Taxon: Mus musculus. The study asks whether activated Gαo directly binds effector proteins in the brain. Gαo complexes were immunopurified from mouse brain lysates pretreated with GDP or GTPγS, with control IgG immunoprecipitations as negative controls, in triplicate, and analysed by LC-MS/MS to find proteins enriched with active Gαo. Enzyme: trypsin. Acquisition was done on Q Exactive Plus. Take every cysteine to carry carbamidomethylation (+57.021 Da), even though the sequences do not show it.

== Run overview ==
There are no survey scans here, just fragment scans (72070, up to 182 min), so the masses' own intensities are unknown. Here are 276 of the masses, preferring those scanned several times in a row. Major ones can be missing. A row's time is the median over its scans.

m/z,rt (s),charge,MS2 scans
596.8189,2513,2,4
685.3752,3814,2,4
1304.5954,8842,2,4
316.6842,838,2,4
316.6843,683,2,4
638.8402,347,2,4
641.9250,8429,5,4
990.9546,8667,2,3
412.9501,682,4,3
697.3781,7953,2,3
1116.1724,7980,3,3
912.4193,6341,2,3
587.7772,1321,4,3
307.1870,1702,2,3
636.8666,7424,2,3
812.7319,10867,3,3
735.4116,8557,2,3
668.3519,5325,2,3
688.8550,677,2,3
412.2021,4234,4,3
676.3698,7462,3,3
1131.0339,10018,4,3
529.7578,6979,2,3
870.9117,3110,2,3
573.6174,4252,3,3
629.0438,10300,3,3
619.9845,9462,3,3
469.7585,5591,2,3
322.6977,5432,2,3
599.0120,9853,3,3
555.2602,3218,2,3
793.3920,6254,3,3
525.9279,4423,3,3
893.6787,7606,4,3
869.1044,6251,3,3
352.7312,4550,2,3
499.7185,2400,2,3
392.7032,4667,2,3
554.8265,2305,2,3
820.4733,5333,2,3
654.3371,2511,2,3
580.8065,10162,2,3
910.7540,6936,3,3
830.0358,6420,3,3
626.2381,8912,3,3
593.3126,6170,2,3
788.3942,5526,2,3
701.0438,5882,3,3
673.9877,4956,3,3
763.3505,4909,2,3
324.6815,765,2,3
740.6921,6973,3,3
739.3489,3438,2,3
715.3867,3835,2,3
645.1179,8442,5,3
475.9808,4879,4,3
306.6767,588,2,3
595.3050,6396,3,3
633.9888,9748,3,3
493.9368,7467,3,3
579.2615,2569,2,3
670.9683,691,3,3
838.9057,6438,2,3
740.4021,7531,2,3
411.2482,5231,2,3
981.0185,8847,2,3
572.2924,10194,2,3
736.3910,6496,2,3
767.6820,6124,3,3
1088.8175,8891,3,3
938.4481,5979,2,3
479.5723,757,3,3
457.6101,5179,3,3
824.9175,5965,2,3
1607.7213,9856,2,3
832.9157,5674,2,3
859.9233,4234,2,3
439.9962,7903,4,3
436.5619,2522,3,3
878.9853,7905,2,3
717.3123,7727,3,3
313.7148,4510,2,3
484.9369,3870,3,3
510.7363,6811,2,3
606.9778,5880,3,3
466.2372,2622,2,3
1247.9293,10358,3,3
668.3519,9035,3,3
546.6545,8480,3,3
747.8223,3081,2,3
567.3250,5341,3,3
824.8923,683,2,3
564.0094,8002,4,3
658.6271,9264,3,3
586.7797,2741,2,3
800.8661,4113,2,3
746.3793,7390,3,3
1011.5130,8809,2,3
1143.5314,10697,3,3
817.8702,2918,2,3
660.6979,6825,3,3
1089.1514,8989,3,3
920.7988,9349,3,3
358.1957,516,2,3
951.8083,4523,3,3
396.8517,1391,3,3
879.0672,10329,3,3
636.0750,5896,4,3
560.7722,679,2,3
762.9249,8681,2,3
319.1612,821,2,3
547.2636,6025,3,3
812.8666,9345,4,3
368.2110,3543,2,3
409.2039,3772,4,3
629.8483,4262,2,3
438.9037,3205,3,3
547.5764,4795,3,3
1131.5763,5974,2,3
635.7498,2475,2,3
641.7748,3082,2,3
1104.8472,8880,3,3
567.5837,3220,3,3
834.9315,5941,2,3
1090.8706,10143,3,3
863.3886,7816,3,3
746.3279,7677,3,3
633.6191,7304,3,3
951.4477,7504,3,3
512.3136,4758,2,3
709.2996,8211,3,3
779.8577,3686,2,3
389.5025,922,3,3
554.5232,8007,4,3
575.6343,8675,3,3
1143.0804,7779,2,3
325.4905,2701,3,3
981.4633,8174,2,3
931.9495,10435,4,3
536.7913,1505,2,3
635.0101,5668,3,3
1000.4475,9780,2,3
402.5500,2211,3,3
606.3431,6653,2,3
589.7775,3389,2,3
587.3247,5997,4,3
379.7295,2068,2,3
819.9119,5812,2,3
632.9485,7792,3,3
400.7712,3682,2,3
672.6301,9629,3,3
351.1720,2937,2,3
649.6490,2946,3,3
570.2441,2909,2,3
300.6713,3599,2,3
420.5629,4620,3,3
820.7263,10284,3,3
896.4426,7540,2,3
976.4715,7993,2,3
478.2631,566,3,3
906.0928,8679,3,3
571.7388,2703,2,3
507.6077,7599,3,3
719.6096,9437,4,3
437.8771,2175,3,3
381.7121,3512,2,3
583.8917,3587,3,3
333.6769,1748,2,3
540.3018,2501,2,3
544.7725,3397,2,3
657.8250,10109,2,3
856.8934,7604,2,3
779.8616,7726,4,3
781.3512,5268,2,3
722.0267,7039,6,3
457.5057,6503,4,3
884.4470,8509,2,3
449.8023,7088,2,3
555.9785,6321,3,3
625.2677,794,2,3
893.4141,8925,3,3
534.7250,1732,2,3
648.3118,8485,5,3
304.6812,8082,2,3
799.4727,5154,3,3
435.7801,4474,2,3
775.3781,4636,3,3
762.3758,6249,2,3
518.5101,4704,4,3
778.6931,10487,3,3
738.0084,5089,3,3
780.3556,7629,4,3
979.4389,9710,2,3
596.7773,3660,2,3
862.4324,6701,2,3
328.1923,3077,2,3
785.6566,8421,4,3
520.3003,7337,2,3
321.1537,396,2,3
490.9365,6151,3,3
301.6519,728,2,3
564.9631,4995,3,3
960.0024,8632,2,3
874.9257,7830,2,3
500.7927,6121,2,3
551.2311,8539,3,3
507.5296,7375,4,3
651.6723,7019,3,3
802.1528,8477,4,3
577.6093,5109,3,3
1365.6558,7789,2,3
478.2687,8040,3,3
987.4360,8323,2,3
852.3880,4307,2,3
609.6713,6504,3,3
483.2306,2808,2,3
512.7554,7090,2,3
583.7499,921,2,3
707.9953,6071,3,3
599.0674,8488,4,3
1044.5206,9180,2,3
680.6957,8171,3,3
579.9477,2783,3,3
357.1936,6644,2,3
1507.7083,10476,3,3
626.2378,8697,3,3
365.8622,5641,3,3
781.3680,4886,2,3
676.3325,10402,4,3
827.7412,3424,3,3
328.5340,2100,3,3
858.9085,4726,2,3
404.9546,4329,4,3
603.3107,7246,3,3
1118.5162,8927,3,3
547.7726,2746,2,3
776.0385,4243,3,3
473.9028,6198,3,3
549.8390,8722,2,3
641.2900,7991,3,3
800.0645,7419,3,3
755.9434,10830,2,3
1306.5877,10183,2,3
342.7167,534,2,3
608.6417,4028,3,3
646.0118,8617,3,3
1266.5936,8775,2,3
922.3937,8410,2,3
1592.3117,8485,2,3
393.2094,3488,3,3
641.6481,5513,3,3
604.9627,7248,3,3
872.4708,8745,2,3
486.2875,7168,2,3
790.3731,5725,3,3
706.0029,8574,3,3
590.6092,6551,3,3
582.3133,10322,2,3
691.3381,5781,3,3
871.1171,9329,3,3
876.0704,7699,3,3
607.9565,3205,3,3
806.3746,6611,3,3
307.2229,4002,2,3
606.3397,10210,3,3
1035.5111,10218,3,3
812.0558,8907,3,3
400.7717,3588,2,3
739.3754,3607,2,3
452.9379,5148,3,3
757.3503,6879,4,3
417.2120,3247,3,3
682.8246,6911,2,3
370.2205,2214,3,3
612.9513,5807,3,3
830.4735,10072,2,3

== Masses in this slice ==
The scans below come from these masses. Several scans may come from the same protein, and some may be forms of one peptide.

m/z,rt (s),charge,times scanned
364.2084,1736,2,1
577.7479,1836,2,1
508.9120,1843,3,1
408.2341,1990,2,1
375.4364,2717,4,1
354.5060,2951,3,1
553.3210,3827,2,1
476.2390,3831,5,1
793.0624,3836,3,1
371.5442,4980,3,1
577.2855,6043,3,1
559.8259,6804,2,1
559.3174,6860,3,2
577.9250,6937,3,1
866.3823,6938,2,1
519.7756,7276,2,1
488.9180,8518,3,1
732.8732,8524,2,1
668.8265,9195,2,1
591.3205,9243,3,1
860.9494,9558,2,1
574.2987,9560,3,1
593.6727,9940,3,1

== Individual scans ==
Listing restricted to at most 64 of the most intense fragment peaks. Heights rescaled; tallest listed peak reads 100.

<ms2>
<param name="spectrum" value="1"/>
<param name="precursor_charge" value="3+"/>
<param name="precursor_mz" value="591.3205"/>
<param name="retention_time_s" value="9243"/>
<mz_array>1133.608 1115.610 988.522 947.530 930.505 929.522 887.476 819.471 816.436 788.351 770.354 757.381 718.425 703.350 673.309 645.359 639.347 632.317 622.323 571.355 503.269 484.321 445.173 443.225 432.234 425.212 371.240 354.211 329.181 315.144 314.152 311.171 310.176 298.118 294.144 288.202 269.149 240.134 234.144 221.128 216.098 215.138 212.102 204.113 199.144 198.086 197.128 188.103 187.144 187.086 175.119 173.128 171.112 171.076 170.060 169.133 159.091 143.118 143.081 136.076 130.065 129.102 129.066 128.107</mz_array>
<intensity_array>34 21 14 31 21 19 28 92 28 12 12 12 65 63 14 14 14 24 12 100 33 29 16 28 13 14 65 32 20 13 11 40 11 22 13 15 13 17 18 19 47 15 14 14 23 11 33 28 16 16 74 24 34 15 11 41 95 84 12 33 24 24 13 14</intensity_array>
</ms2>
Putative peptide: NTLNPVWQTFSIPVR (0.99)
Marked peaks:
imm W: 159.091
int(PV-CO): 169.133
y1: 175.119
int(TL-CO): 187.144
a2: 188.103
int(PV): 197.128
b2-H2O: 198.086
int(NP): 212.102
int(TL): 215.138
b2: 216.098
b3-H2O: 311.171
int(WQ): 315.144
b3: 329.181
y3-NH3: 354.211
y3: 371.240
b4-H2O: 425.212
b4: 443.225
y4: 484.321
y5: 571.355
b6-NH3: 622.323
b6: 639.347
y6: 718.425
y7: 819.471
y8-H2O: 929.522
y8-NH3: 930.505
y8: 947.530
y9: 1133.608

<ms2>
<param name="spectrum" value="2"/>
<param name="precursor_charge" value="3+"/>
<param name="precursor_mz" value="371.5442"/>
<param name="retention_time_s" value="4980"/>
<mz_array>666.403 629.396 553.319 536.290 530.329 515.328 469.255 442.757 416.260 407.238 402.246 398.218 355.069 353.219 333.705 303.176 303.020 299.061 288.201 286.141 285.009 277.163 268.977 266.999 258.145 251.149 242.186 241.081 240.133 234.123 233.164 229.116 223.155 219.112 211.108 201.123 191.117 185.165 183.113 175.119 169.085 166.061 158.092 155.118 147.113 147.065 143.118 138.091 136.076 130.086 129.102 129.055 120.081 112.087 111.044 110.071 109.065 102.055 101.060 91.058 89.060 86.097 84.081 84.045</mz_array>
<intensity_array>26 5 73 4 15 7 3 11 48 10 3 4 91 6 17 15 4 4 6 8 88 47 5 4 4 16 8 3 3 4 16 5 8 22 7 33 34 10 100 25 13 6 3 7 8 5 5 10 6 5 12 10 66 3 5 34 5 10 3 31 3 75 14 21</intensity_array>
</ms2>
Putative peptide: EVAFIHIQR (0.99)
Marked peaks:
imm E-H2O: 84.045
imm L/I: 86.097
a1: 102.055
imm H: 110.071
imm R-NH3: 112.087
imm F: 120.081
y1-NH3: 158.092
y1: 175.119
int(AF-CO): 191.117
a2: 201.123
b2-H2O: 211.108
int(AF): 219.112
int(IH-CO): 223.155
b2: 229.116
int(IH): 251.149
y4 2+: 277.163
y2: 303.176
y5 2+: 333.705
int(FIH): 398.218
y6 2+: 407.238
y3: 416.260
y7 2+: 442.757
int(AFIH): 469.255
y4-NH3: 536.290
y4: 553.319
y5: 666.403

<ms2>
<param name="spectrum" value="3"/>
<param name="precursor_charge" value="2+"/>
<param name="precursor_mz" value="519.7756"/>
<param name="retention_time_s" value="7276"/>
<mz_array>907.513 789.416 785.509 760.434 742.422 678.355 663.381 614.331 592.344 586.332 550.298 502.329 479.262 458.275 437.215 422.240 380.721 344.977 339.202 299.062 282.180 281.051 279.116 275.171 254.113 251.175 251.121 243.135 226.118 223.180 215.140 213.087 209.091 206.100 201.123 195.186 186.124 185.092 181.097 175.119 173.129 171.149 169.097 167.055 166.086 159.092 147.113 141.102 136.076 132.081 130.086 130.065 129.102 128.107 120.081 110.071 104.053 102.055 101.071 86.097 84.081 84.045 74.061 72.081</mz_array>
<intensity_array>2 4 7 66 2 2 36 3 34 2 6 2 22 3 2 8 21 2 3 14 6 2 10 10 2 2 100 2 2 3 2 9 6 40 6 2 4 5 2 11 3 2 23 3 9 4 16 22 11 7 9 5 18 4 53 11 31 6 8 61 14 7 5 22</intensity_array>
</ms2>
Putative peptide: MFPALGFGAK (0.99)
Marked peaks:
imm K-NH3: 84.081
imm L/I: 86.097
imm M: 104.053
imm F: 120.081
y1-H2O: 129.102
y1-NH3: 130.086
int(PA-CO): 141.102
y1: 147.113
int(PA): 169.097
y2-NH3: 201.123
a2: 251.121
y3: 275.171
b2: 279.116
int(PAL): 282.180
int(PALG): 339.202
y8 2+: 380.721
y4: 422.240
y5: 479.262
y6: 592.344
y7: 663.381
y8: 760.434

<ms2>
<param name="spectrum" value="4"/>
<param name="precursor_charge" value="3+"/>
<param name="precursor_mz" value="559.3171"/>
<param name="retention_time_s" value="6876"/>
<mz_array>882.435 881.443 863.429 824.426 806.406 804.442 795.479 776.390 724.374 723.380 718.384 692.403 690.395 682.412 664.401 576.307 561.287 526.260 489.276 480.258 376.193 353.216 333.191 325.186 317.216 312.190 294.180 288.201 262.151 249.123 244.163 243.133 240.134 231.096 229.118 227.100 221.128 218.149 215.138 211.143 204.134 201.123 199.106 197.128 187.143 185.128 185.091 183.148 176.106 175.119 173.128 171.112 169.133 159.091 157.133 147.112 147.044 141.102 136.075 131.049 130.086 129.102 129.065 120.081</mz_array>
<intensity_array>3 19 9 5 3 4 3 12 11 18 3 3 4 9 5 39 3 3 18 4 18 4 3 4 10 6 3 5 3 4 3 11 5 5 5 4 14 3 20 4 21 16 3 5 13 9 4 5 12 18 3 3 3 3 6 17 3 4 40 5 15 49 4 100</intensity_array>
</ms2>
Putative peptide: LEKPLTIGTFSLNSR (0.99)
Marked peaks:
imm F: 120.081
int(IG): 171.112
int(SL-CO): 173.128
y1: 175.119
int(PL-CO): 183.148
int(SL): 201.123
int(PL): 211.143
a2: 215.138
int(TF-CO): 221.128
b2: 243.133
int(TF): 249.123
y2: 262.151
int(PLT-H2O): 294.180
int(PLT): 312.190
b6-NH3 2+: 333.191
b3-H2O: 353.216
y3: 376.193
y4: 489.276
y5: 576.307
b6-H2O: 664.401
b6: 682.412
y6: 723.380
y7-H2O: 806.406
y7: 824.426
y8-H2O: 863.429
y8: 881.443

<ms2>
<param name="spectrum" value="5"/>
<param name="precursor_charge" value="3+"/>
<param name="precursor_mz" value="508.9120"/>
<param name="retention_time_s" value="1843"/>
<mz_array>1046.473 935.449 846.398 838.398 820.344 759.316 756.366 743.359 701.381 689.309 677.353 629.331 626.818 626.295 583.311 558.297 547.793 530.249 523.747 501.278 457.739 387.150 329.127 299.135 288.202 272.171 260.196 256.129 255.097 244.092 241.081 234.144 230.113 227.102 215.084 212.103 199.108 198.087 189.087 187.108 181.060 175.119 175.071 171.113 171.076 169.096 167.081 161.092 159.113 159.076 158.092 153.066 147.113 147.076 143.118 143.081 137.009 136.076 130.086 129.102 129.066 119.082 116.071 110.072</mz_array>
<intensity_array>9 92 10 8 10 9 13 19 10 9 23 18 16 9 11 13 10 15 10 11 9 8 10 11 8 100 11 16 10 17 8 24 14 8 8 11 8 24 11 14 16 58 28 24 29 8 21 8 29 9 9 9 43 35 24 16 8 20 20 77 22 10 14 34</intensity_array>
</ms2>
Putative peptide: SSVSTQPSMKEESK (0.90)
Marked peaks:
y1-H2O: 129.102
y1-NH3: 130.086
a2: 147.076
y1: 147.113
b2: 175.071
y2: 234.144
b3-H2O: 256.129
y9-NH3 2+: 523.747
y11 2+: 626.295
y7: 838.398
y8: 935.449
y9-NH3: 1046.473

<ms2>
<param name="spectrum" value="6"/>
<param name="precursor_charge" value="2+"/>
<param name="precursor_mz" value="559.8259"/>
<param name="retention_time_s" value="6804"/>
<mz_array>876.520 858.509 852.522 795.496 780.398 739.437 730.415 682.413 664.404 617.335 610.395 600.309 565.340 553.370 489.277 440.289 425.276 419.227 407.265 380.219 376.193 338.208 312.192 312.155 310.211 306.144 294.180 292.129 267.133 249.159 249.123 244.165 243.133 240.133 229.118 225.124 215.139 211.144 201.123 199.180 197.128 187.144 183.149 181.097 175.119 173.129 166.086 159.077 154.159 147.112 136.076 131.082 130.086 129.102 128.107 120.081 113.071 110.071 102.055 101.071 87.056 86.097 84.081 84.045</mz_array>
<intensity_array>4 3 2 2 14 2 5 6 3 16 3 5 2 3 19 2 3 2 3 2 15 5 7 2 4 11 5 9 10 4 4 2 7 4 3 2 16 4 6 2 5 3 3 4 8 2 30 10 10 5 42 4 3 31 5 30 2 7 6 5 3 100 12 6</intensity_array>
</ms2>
Against scan 4, the neutral mass is about 557.29 Da lighter. Shared peaks include that scan's b2 and b6. Shifted by that mass: scan 4's y6 to 166.086 (y1 here), y7 to 267.133 (y2 here).
Putative peptide: LEKPLTIGTF (0.99)
Marked peaks:
imm E-H2O: 84.045
imm K-NH3: 84.081
imm L/I: 86.097
imm E: 102.055
imm F: 120.081
int(GT-CO): 131.082
int(GT): 159.077
y1: 166.086
int(PL-CO): 183.149
int(PL): 211.144
a2: 215.139
b2-H2O: 225.124
b2: 243.133
y2-H2O: 249.123
y2: 267.133
int(PLT-H2O): 294.180
y3-H2O: 306.144
int(PLT): 312.192
y4-H2O: 419.227
int(PLTI): 425.276
int(KPLT): 440.289
b6-H2O: 664.404
b6: 682.413
y7-H2O: 730.415
b7: 795.496
b8: 852.522
y8-H2O: 858.509
y8: 876.520

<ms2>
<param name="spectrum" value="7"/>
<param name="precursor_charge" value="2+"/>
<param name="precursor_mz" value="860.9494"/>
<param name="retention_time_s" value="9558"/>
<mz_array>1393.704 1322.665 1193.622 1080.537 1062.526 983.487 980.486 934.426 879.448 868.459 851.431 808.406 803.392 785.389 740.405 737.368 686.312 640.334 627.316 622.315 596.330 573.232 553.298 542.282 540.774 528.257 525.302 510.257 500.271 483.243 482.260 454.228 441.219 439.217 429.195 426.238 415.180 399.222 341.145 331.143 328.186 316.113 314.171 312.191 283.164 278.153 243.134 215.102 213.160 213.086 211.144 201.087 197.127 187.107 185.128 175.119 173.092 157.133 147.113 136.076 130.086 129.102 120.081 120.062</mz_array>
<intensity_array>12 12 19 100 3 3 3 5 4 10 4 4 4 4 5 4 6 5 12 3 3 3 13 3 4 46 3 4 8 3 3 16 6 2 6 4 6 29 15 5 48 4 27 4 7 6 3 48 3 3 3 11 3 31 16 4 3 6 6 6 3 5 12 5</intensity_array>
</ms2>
Putative peptide: DVLAEIPDQLVSYMK (0.90)
Marked peaks:
y1-H2O: 129.102
y1-NH3: 130.086
imm Y: 136.076
y1: 147.113
int(LA-CO): 157.133
int(AE-CO): 173.092
int(LA): 185.128
a2: 187.107
int(AE): 201.087
int(IP): 211.144
int(PD): 213.086
int(VL): 213.160
b2: 215.102
int(EI): 243.134
y2: 278.153
int(LAE): 314.171
b3: 328.186
int(PDQ): 341.145
b4: 399.222
y3: 441.219
int(IPDQ): 454.228
y8-H2O 2+: 483.243
b5-H2O: 510.257
y9 2+: 540.774
int(PDQLV): 553.298
y5: 627.316
int(PDQLVS): 640.334
y6: 740.405
y7-NH3: 851.431
y7: 868.459
y8: 983.487
y9-H2O: 1062.526
y9: 1080.537
y11: 1322.665
y12: 1393.704

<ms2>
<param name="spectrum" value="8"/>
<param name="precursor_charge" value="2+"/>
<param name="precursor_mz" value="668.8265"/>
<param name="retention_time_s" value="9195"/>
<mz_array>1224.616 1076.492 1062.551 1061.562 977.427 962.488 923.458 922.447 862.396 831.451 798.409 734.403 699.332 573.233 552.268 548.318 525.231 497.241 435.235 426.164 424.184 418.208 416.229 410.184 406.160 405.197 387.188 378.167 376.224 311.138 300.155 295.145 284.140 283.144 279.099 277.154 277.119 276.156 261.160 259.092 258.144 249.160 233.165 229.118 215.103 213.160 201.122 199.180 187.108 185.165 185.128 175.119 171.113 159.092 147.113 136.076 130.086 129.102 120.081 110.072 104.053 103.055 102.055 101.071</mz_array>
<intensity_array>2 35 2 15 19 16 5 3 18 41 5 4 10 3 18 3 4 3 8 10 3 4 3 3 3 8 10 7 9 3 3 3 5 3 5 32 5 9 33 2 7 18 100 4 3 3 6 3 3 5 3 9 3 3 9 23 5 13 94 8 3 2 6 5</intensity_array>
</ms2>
Putative peptide: FIVDYFFEEK (0.99)
Marked peaks:
imm E: 102.055
imm F: 120.081
y1-H2O: 129.102
y1-NH3: 130.086
imm Y: 136.076
y1: 147.113
int(IV-CO): 185.165
int(VD-CO): 187.108
int(IV): 213.160
int(VD): 215.103
a2: 233.165
y2-H2O: 258.144
int(EE): 259.092
b2: 261.160
y2: 276.156
int(FE): 277.119
int(DY): 279.099
int(YF-CO): 283.144
int(FF): 295.145
int(YF): 311.138
int(VDY): 378.167
y3-H2O: 387.188
y3: 405.197
int(FEE): 406.160
int(FFE): 424.184
int(DYF): 426.164
int(VDYF): 525.231
y4: 552.268
int(DYFF): 573.233
y5: 699.332
y6: 862.396
y7: 977.427
y8: 1076.492

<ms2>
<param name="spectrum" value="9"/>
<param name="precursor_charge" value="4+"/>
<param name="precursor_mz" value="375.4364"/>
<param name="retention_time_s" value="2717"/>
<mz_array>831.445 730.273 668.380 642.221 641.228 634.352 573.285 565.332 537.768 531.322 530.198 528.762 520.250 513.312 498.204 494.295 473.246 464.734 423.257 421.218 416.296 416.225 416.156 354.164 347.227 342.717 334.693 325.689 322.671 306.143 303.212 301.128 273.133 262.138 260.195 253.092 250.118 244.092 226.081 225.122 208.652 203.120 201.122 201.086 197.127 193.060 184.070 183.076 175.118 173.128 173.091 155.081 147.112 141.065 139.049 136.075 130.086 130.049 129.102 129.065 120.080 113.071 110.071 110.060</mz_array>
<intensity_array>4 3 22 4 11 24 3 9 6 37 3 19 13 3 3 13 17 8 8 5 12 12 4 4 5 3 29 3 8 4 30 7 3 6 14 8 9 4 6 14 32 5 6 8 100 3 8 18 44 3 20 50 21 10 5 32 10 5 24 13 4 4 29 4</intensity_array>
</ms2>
Putative peptide: unknown

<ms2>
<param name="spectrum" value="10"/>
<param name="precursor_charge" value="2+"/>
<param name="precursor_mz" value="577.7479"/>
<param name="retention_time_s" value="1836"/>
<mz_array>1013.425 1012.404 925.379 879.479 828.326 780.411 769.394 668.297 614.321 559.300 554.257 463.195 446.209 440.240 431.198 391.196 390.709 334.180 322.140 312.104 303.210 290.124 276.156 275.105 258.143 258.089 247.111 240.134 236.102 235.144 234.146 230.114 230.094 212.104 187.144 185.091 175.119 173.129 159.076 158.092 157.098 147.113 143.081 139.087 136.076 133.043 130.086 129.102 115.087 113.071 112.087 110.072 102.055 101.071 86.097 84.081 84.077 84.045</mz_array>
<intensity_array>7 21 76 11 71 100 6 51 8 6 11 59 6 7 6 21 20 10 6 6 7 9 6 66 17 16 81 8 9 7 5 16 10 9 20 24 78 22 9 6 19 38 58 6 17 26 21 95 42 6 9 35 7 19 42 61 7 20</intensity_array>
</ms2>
Putative peptide: AASPCNYSER (0.99)
Marked peaks:
imm E-H2O: 84.045
imm E: 102.055
imm R-NH3: 112.087
a2: 115.087
imm C(cam): 133.043
imm Y: 136.076
b2: 143.081
y1-NH3: 158.092
y1: 175.119
b3-H2O: 212.104
b3: 230.114
y3: 391.196
y7 2+: 463.195
y4: 554.257
y5: 668.297
y6: 828.326
y7: 925.379
y8: 1012.404

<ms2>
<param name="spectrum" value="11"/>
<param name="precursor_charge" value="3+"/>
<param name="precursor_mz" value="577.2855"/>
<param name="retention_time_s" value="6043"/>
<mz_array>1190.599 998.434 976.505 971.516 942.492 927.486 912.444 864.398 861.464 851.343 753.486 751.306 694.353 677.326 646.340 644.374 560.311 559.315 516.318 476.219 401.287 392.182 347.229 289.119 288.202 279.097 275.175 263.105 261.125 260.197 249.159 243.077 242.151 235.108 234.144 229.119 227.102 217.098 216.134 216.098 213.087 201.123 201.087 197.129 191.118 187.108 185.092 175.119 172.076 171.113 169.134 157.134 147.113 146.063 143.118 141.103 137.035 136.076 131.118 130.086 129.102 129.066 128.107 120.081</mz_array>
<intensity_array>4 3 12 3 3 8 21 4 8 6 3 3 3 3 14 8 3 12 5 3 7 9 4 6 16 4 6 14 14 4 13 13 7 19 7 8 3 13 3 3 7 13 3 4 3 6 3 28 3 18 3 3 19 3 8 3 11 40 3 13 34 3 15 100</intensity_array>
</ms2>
Putative peptide: FDLYDVDSKSPDLSK at M+1 (0.99)
Marked peaks:
imm F: 120.081
y1-H2O: 129.102
y1-NH3: 130.086
imm Y: 136.076
y1: 147.113
int(SP): 185.092
int(LS): 201.123
int(PD): 213.087
y2-H2O: 216.134
int(DL): 229.119
y2: 234.144
a2: 235.108
b2: 263.105
int(YD): 279.097
y3: 347.229
int(DLY): 392.182
y5: 559.315
y6: 646.340
y12 2+: 677.326
y8: 861.464
y9: 976.505
y11: 1190.599

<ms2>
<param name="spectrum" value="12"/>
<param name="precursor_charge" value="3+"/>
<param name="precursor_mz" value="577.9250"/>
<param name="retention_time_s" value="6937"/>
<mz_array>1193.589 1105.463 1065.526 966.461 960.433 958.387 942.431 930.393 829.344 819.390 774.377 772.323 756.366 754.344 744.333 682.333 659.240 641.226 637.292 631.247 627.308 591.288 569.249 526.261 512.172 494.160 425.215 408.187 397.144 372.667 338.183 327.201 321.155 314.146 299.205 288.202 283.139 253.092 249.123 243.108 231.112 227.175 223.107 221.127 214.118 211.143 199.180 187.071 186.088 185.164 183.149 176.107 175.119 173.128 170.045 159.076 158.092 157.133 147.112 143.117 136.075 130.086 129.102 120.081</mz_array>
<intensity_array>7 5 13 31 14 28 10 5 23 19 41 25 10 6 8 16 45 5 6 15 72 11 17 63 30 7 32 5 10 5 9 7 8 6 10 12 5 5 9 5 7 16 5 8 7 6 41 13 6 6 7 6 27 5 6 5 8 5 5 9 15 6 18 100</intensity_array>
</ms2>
Putative peptide: DGSHDFIGEFTTSYR (0.99)
Marked peaks:
imm F: 120.081
imm Y: 136.075
y1-NH3: 158.092
int(GE-CO): 159.076
y1: 175.119
int(GE): 187.071
int(FT-CO): 221.127
int(FT-H2O): 231.112
int(FT): 249.123
int(HD): 253.092
y2-NH3: 321.155
y2: 338.183
b4: 397.144
y3-NH3: 408.187
y3: 425.215
b5-H2O: 494.160
b5: 512.172
y4: 526.261
y5: 627.308
a6: 631.247
b6-H2O: 641.226
b6: 659.240
a7: 744.333
y6-H2O: 756.366
b7: 772.323
y6: 774.377
b8: 829.344
a9: 930.393
y8-H2O: 942.431
b9: 958.387
y8: 960.433
b10: 1105.463
Likely interfering peptide: LLANQQVFHISCFR (3+), giving b2 227.175, y4 569.249, y5 682.333, y6 819.390, y7 966.461, y8 1065.526, y9 1193.589

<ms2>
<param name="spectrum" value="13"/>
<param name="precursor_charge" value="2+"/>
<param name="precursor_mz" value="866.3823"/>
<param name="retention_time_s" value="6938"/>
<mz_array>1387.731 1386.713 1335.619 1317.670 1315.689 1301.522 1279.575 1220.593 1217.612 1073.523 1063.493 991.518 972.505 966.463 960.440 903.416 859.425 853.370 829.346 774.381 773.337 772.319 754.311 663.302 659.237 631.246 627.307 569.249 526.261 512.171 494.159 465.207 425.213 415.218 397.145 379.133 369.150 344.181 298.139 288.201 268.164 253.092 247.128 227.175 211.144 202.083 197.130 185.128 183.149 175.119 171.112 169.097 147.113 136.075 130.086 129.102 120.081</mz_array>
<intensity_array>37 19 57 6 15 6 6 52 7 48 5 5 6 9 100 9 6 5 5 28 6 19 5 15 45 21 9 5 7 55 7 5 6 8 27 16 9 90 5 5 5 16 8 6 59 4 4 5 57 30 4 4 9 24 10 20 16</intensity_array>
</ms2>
The same neutral mass as scan 12, in a different charge state and at about the same time. Recurring here: that scan's b7, b8, y1, y3, y4, y5, y6 and y8.
Putative peptide: DGSHDFIGEFTTSYR (0.99)
Marked peaks:
imm F: 120.081
imm Y: 136.075
int(IG): 171.112
y1: 175.119
int(HD): 253.092
a4: 369.150
b4-H2O: 379.133
b4: 397.145
y3: 425.213
b5-H2O: 494.159
b5: 512.171
y4: 526.261
y5: 627.307
a6: 631.246
b6: 659.237
b7-H2O: 754.311
b7: 772.319
y6: 774.381
b8: 829.346
y7: 903.416
y8: 960.440
y9: 1073.523
y10: 1220.593
y11: 1335.619

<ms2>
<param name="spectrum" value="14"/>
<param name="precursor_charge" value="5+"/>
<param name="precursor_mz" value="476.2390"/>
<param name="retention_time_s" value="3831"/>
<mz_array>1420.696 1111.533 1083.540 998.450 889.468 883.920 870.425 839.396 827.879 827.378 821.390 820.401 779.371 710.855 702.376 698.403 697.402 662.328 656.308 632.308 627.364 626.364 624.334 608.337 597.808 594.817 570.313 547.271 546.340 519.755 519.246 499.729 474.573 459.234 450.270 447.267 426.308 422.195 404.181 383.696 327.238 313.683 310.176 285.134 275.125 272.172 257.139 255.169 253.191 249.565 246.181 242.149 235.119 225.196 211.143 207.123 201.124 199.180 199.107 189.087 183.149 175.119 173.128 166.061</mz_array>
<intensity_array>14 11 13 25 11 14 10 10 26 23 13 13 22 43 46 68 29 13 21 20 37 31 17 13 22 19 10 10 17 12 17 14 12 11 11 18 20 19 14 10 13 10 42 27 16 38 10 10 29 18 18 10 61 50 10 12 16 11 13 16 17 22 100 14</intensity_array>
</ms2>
Putative peptide: TSLPHFHHPETTRPDSNIYK (0.90)
Marked peaks:
b2: 189.087
y2: 310.176
y10 2+: 597.808
y5: 624.334
y11 2+: 662.328
y12 2+: 710.855
b7: 820.401
y14-NH3 2+: 839.396
y12: 1420.696

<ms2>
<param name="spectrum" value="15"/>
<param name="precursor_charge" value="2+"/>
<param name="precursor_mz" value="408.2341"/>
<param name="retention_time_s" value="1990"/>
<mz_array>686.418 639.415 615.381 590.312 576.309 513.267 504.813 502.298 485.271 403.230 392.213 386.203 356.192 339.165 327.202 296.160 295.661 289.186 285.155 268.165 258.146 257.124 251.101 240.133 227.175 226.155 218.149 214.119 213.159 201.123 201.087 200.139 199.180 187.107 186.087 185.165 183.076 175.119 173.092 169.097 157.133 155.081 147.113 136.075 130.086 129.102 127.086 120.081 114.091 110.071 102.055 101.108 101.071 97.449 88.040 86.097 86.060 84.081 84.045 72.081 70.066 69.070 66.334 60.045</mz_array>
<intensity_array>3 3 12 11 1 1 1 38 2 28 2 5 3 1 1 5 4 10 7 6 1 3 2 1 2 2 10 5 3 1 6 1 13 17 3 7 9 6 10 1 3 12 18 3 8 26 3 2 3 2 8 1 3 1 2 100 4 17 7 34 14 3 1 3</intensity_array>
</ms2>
Putative peptide: EAIVNAAK (0.99)
Marked peaks:
imm V: 72.081
imm E-H2O: 84.045
imm K-NH3: 84.081
imm L/I: 86.097
imm K: 101.108
a1: 102.055
y1-H2O: 129.102
y1-NH3: 130.086
y1: 147.113
a2: 173.092
b2-H2O: 183.076
int(IV-CO): 185.165
int(NA): 186.087
y2-H2O: 200.139
b2: 201.087
y2-NH3: 201.123
int(IV): 213.159
int(VN): 214.119
y2: 218.149
int(NAA): 257.124
int(VNA): 285.155
y3: 289.186
b3-H2O: 296.160
int(IVN): 327.202
int(VNAA): 356.192
y4-NH3: 386.203
y4: 403.230
y5-NH3: 485.271
y5: 502.298
y6: 615.381
y7: 686.418

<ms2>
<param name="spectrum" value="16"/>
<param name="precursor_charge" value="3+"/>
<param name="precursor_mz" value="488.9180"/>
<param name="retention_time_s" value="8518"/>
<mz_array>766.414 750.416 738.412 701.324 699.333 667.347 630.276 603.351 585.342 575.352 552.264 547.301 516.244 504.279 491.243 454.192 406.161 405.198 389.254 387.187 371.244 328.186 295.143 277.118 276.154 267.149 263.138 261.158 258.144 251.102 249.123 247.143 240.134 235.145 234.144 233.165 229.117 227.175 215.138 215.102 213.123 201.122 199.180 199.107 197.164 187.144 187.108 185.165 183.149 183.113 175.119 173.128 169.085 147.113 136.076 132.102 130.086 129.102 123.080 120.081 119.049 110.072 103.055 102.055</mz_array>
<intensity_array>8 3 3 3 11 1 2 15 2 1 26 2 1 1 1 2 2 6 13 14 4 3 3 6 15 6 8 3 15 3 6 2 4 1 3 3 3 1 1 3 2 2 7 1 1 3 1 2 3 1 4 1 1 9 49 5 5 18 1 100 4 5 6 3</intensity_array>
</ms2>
Relative to scan 8, the neutral mass is about 128.09 Da heavier. Shared peaks include scan 8's y1, y2, y3, y4 and y5. Shifted by that mass: scan 8's b2 to 389.254 (b3 here).
Putative peptide: KFIVDYFFEEK (0.99)
Marked peaks:
imm E: 102.055
imm F: 120.081
y1-H2O: 129.102
y1-NH3: 130.086
imm Y: 136.076
y1: 147.113
int(VD-CO): 187.108
int(VD): 215.102
int(FI-CO): 233.165
int(FE-CO): 249.123
y2-H2O: 258.144
int(FI): 261.158
int(FF-CO): 267.149
y2: 276.154
int(FE): 277.118
int(FF): 295.143
int(IVD): 328.186
b3-H2O: 371.244
y3-H2O: 387.187
b3: 389.254
y3: 405.198
int(FEE): 406.161
y4: 552.264
a5: 575.352
b5-H2O: 585.342
b5: 603.351
y5: 699.333
a6: 738.412
b6: 766.414

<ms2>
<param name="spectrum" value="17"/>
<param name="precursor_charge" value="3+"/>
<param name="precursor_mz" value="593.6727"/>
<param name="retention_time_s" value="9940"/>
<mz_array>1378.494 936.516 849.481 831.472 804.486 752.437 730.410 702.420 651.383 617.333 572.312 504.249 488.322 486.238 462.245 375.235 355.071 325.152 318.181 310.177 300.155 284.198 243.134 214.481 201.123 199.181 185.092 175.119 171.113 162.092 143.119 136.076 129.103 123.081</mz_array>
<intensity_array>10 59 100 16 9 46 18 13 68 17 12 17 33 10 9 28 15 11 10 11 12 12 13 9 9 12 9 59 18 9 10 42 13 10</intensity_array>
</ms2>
Putative peptide: FGLEGLLLSPTYLSLR (0.99)
Marked peaks:
imm Y: 136.076
int(GL-CO): 143.119
int(GL): 171.113
y1: 175.119
int(SP): 185.092
int(LS): 201.123
int(LE): 243.134
int(GLL): 284.198
int(GLE): 300.155
b3: 318.181
y3: 375.235
b5-H2O: 486.238
y4: 488.322
b5: 504.249
b6: 617.333
y5: 651.383
a7: 702.420
b7: 730.410
y6: 752.437
y7-H2O: 831.472
y7: 849.481
y8: 936.516

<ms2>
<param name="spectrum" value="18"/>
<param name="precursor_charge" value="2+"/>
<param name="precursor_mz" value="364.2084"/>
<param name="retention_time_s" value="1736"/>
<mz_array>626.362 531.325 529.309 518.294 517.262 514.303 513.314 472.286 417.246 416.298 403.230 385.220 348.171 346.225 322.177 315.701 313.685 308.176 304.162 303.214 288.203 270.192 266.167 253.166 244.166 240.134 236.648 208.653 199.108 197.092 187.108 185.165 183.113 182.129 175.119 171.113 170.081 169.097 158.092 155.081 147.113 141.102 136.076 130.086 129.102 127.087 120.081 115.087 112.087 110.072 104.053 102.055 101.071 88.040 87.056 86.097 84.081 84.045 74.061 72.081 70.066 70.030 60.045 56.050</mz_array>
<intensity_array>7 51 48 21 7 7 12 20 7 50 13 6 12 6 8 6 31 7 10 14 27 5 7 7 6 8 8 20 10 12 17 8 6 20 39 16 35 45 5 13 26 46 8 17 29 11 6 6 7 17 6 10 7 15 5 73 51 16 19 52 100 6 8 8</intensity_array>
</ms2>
Putative peptide: TPGPTVR (0.90)
Marked peaks:
imm P: 70.066
imm V: 72.081
a1: 74.061
imm R-NH3: 112.087
y1-NH3: 158.092
a2: 171.113
y1: 175.119
b2: 199.108
y4 2+: 236.648
y6 2+: 313.685
y4: 472.286
y5: 529.309
y6: 626.362

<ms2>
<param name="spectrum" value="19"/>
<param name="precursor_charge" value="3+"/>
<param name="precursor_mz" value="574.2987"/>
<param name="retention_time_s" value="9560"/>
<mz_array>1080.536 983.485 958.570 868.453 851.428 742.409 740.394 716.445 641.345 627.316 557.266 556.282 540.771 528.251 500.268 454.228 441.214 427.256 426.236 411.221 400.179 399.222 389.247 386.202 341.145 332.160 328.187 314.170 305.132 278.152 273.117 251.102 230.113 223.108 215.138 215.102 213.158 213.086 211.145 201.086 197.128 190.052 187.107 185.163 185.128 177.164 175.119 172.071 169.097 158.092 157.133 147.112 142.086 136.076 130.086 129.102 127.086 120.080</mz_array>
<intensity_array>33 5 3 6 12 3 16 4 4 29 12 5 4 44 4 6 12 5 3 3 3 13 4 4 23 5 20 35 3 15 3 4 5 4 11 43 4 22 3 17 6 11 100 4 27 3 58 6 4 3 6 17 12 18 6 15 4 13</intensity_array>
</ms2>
Same neutral mass as scan 7, at another charge and at about the same time. The peaks in common include scan 7's y2, y3, y5, y6, y7, y8, y9 and y9 2+.
Putative peptide: DVLAEIPDQLVSYMK (0.99)
Marked peaks:
y1-H2O: 129.102
y1-NH3: 130.086
imm Y: 136.076
y1: 147.112
int(LA-CO): 157.133
int(LA): 185.128
int(VL-CO): 185.163
a2: 187.107
int(AE): 201.086
int(IP): 211.145
int(PD): 213.086
int(VL): 213.158
b2: 215.102
int(SY-CO): 223.108
int(SY): 251.102
y2: 278.152
int(LAE): 314.170
b3: 328.187
int(PDQ): 341.145
b4: 399.222
int(AEIP): 411.221
int(LAEI): 427.256
y3: 441.214
int(IPDQ): 454.228
y4: 528.251
y9 2+: 540.771
y5: 627.316
b6: 641.345
y6: 740.394
y7-NH3: 851.428
y7: 868.453
y8: 983.485
y9: 1080.536

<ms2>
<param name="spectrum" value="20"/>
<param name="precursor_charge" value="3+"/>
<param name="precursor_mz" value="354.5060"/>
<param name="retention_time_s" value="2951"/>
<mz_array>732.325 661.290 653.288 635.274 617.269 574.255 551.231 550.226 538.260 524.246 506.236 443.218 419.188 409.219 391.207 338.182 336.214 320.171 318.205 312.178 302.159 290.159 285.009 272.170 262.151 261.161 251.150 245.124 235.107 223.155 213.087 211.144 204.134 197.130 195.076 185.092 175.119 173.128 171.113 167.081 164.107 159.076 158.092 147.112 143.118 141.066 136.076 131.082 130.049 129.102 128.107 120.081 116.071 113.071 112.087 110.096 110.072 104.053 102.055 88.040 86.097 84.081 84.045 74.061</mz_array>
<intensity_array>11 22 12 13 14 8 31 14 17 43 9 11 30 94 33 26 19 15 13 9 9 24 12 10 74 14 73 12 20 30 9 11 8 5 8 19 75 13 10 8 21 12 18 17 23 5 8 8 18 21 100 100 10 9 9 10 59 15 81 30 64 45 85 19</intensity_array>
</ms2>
Putative peptide: HLSAEDFSR (0.99)
Marked peaks:
imm E-H2O: 84.045
imm L/I: 86.097
imm D: 88.040
imm E: 102.055
imm H: 110.072
imm R-NH3: 112.087
imm F: 120.081
int(SA-CO): 131.082
int(SA-H2O): 141.066
y1-NH3: 158.092
int(SA): 159.076
y1: 175.119
a2: 223.155
int(FS): 235.107
y2-NH3: 245.124
b2: 251.150
y2: 262.151
b3-H2O: 320.171
b3: 338.182
b4-H2O: 391.207
b4: 409.219
y4-H2O: 506.236
y4: 524.246
b5: 538.260
b6-H2O: 635.274
b6: 653.288

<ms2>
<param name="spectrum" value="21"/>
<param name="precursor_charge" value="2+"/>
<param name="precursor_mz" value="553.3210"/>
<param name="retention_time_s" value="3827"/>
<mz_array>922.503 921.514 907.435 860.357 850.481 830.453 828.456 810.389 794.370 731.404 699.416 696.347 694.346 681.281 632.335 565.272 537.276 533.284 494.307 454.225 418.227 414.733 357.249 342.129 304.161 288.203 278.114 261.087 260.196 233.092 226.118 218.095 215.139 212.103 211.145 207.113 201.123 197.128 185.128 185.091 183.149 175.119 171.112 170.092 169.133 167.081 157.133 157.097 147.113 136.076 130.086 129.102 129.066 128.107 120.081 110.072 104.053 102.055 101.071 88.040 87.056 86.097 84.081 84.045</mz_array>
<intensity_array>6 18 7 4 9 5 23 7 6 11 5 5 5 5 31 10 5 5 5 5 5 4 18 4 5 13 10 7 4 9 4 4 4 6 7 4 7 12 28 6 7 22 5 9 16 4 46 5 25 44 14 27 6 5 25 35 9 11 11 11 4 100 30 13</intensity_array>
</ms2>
Putative peptide: ALANELHPIK (0.99)
Marked peaks:
imm E-H2O: 84.045
imm K-NH3: 84.081
imm L/I: 86.097
imm N: 87.056
imm E: 102.055
imm H: 110.072
y1-H2O: 129.102
y1-NH3: 130.086
y1: 147.113
a2: 157.133
b2: 185.128
y2: 260.196
y3: 357.249
y4: 494.307
y7: 850.481
y8: 921.514

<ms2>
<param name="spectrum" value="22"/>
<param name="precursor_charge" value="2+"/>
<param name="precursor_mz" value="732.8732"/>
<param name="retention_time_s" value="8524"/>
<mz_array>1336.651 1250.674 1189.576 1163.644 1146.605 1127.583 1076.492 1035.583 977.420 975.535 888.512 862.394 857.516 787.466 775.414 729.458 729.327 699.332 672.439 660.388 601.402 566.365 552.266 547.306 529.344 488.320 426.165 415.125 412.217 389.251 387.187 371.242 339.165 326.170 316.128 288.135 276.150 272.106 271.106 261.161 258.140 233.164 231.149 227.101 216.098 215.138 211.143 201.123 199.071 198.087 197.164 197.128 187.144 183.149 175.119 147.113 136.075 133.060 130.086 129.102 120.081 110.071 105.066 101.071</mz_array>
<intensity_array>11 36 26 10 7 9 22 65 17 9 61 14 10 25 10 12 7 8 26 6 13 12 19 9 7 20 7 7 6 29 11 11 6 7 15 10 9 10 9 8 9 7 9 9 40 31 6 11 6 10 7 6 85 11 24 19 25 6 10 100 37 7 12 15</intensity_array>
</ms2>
The same neutral mass as scan 16, in a different charge state and at about the same time. Shared peaks include scan 16's b3, y1, y2, y4 and y5.
Putative peptide: KFIVDYFFEEK (0.99)
Marked peaks:
imm F: 120.081
y1-H2O: 129.102
y1-NH3: 130.086
imm Y: 136.075
y1: 147.113
y2-H2O: 258.140
y2: 276.150
b3-H2O: 371.242
y3-H2O: 387.187
b3: 389.251
int(DYF): 426.165
b4: 488.320
y4: 552.266
y5: 699.332
y6: 862.394
y7: 977.420
y8: 1076.492
b9: 1189.576
y10: 1336.651

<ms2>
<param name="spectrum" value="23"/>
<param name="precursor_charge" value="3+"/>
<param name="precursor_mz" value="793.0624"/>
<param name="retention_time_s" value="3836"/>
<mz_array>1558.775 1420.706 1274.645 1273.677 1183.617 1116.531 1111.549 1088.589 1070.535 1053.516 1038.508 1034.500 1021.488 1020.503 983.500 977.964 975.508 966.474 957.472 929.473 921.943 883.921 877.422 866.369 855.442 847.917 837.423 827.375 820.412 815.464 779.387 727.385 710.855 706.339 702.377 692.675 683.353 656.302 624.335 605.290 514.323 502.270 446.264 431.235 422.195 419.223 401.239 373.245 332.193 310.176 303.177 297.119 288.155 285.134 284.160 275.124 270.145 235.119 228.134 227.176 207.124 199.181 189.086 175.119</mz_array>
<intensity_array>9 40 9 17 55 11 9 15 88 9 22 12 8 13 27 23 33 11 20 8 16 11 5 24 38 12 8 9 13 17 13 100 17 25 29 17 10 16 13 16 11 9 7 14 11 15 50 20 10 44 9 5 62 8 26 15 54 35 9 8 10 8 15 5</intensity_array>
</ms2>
The same neutral mass as scan 14, at another charge and at about the same time. Recurring here: that scan's b2, b7, y2, y5, y12 and y12 2+.
Putative peptide: TSLPHFHHPETTRPDSNIYK (0.90)
Marked peaks:
b2: 189.086
b3-H2O: 284.160
y2: 310.176
int(HFH): 422.195
y5: 624.335
int(PHFHH): 656.302
b6: 683.353
y17 3+: 692.675
y12 2+: 710.855
y13 2+: 779.387
b7: 820.412
y14 2+: 847.917
b15 2+: 877.422
a8: 929.473
b8: 957.472
b17 2+: 977.964
b18 2+: 1034.500
y17 2+: 1038.508
y12: 1420.706

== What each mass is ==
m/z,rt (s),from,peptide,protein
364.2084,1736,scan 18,TPGPTVR,Ajm1 (or a close relative)
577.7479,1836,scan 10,AASPCNYSER,Begain
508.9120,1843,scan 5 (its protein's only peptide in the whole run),SSVSTQPSMKEESK,Adgrb3 (rests on one peptide)
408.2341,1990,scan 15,EAIVNAAK,Cpne5
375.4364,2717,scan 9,unassigned,-
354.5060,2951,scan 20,HLSAEDFSR,Dmtn
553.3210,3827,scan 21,ALANELHPIK,Ajm1
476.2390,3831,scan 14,TSLPHFHHPETTRPDSNIYK,Dmtn
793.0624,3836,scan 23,TSLPHFHHPETTRPDSNIYK,Dmtn
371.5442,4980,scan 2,EVAFIHIQR,Ajm1
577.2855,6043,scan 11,FDLYDVDSKSPDLSK at M+1,Cpne5
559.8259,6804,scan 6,LEKPLTIGTF,Cpne5
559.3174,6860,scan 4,LEKPLTIGTFSLNSR,Cpne5
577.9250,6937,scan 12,DGSHDFIGEFTTSYR,Cpne5 (or a close relative)
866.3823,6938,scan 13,DGSHDFIGEFTTSYR,Cpne5 (or a close relative)
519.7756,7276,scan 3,MFPALGFGAK,Cpne5 (or a close relative)
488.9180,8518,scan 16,KFIVDYFFEEK,Cpne5
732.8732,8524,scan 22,KFIVDYFFEEK,Cpne5
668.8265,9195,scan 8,FIVDYFFEEK,Cpne5
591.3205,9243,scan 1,NTLNPVWQTFSIPVR,Cpne5
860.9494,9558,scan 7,DVLAEIPDQLVSYMK,Cpne5
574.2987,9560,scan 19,DVLAEIPDQLVSYMK,Cpne5
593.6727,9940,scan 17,FGLEGLLLSPTYLSLR,Ajm1

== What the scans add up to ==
- Scans 1, 3, 4, 6, 7, 8, 11, 12, 13, 15, 16, 19 and 22: 10 peptides of Copine-5 (Cpne5, Q8JZW4). These scans cover residues 79-89, 94-108, 130-144, 223-237, 258-272, 378-387, 473-480 and 545-559 of its 593 residues. 2 of the peptides could also come from a close relative.
- Scans 2, 17, 18 and 21: 4 peptides of Apical junction component 1 homolog (Ajm1, A2AJA9). These scans cover residues 141-150, 768-783, 837-843 and 894-902 of its 974 residues. 1 of the peptides could also come from a close relative.
- Scans 14, 20 and 23: 2 peptides of Dematin (Dmtn, Q9WV69). These scans cover residues 123-142 and 370-378 of its 405 residues.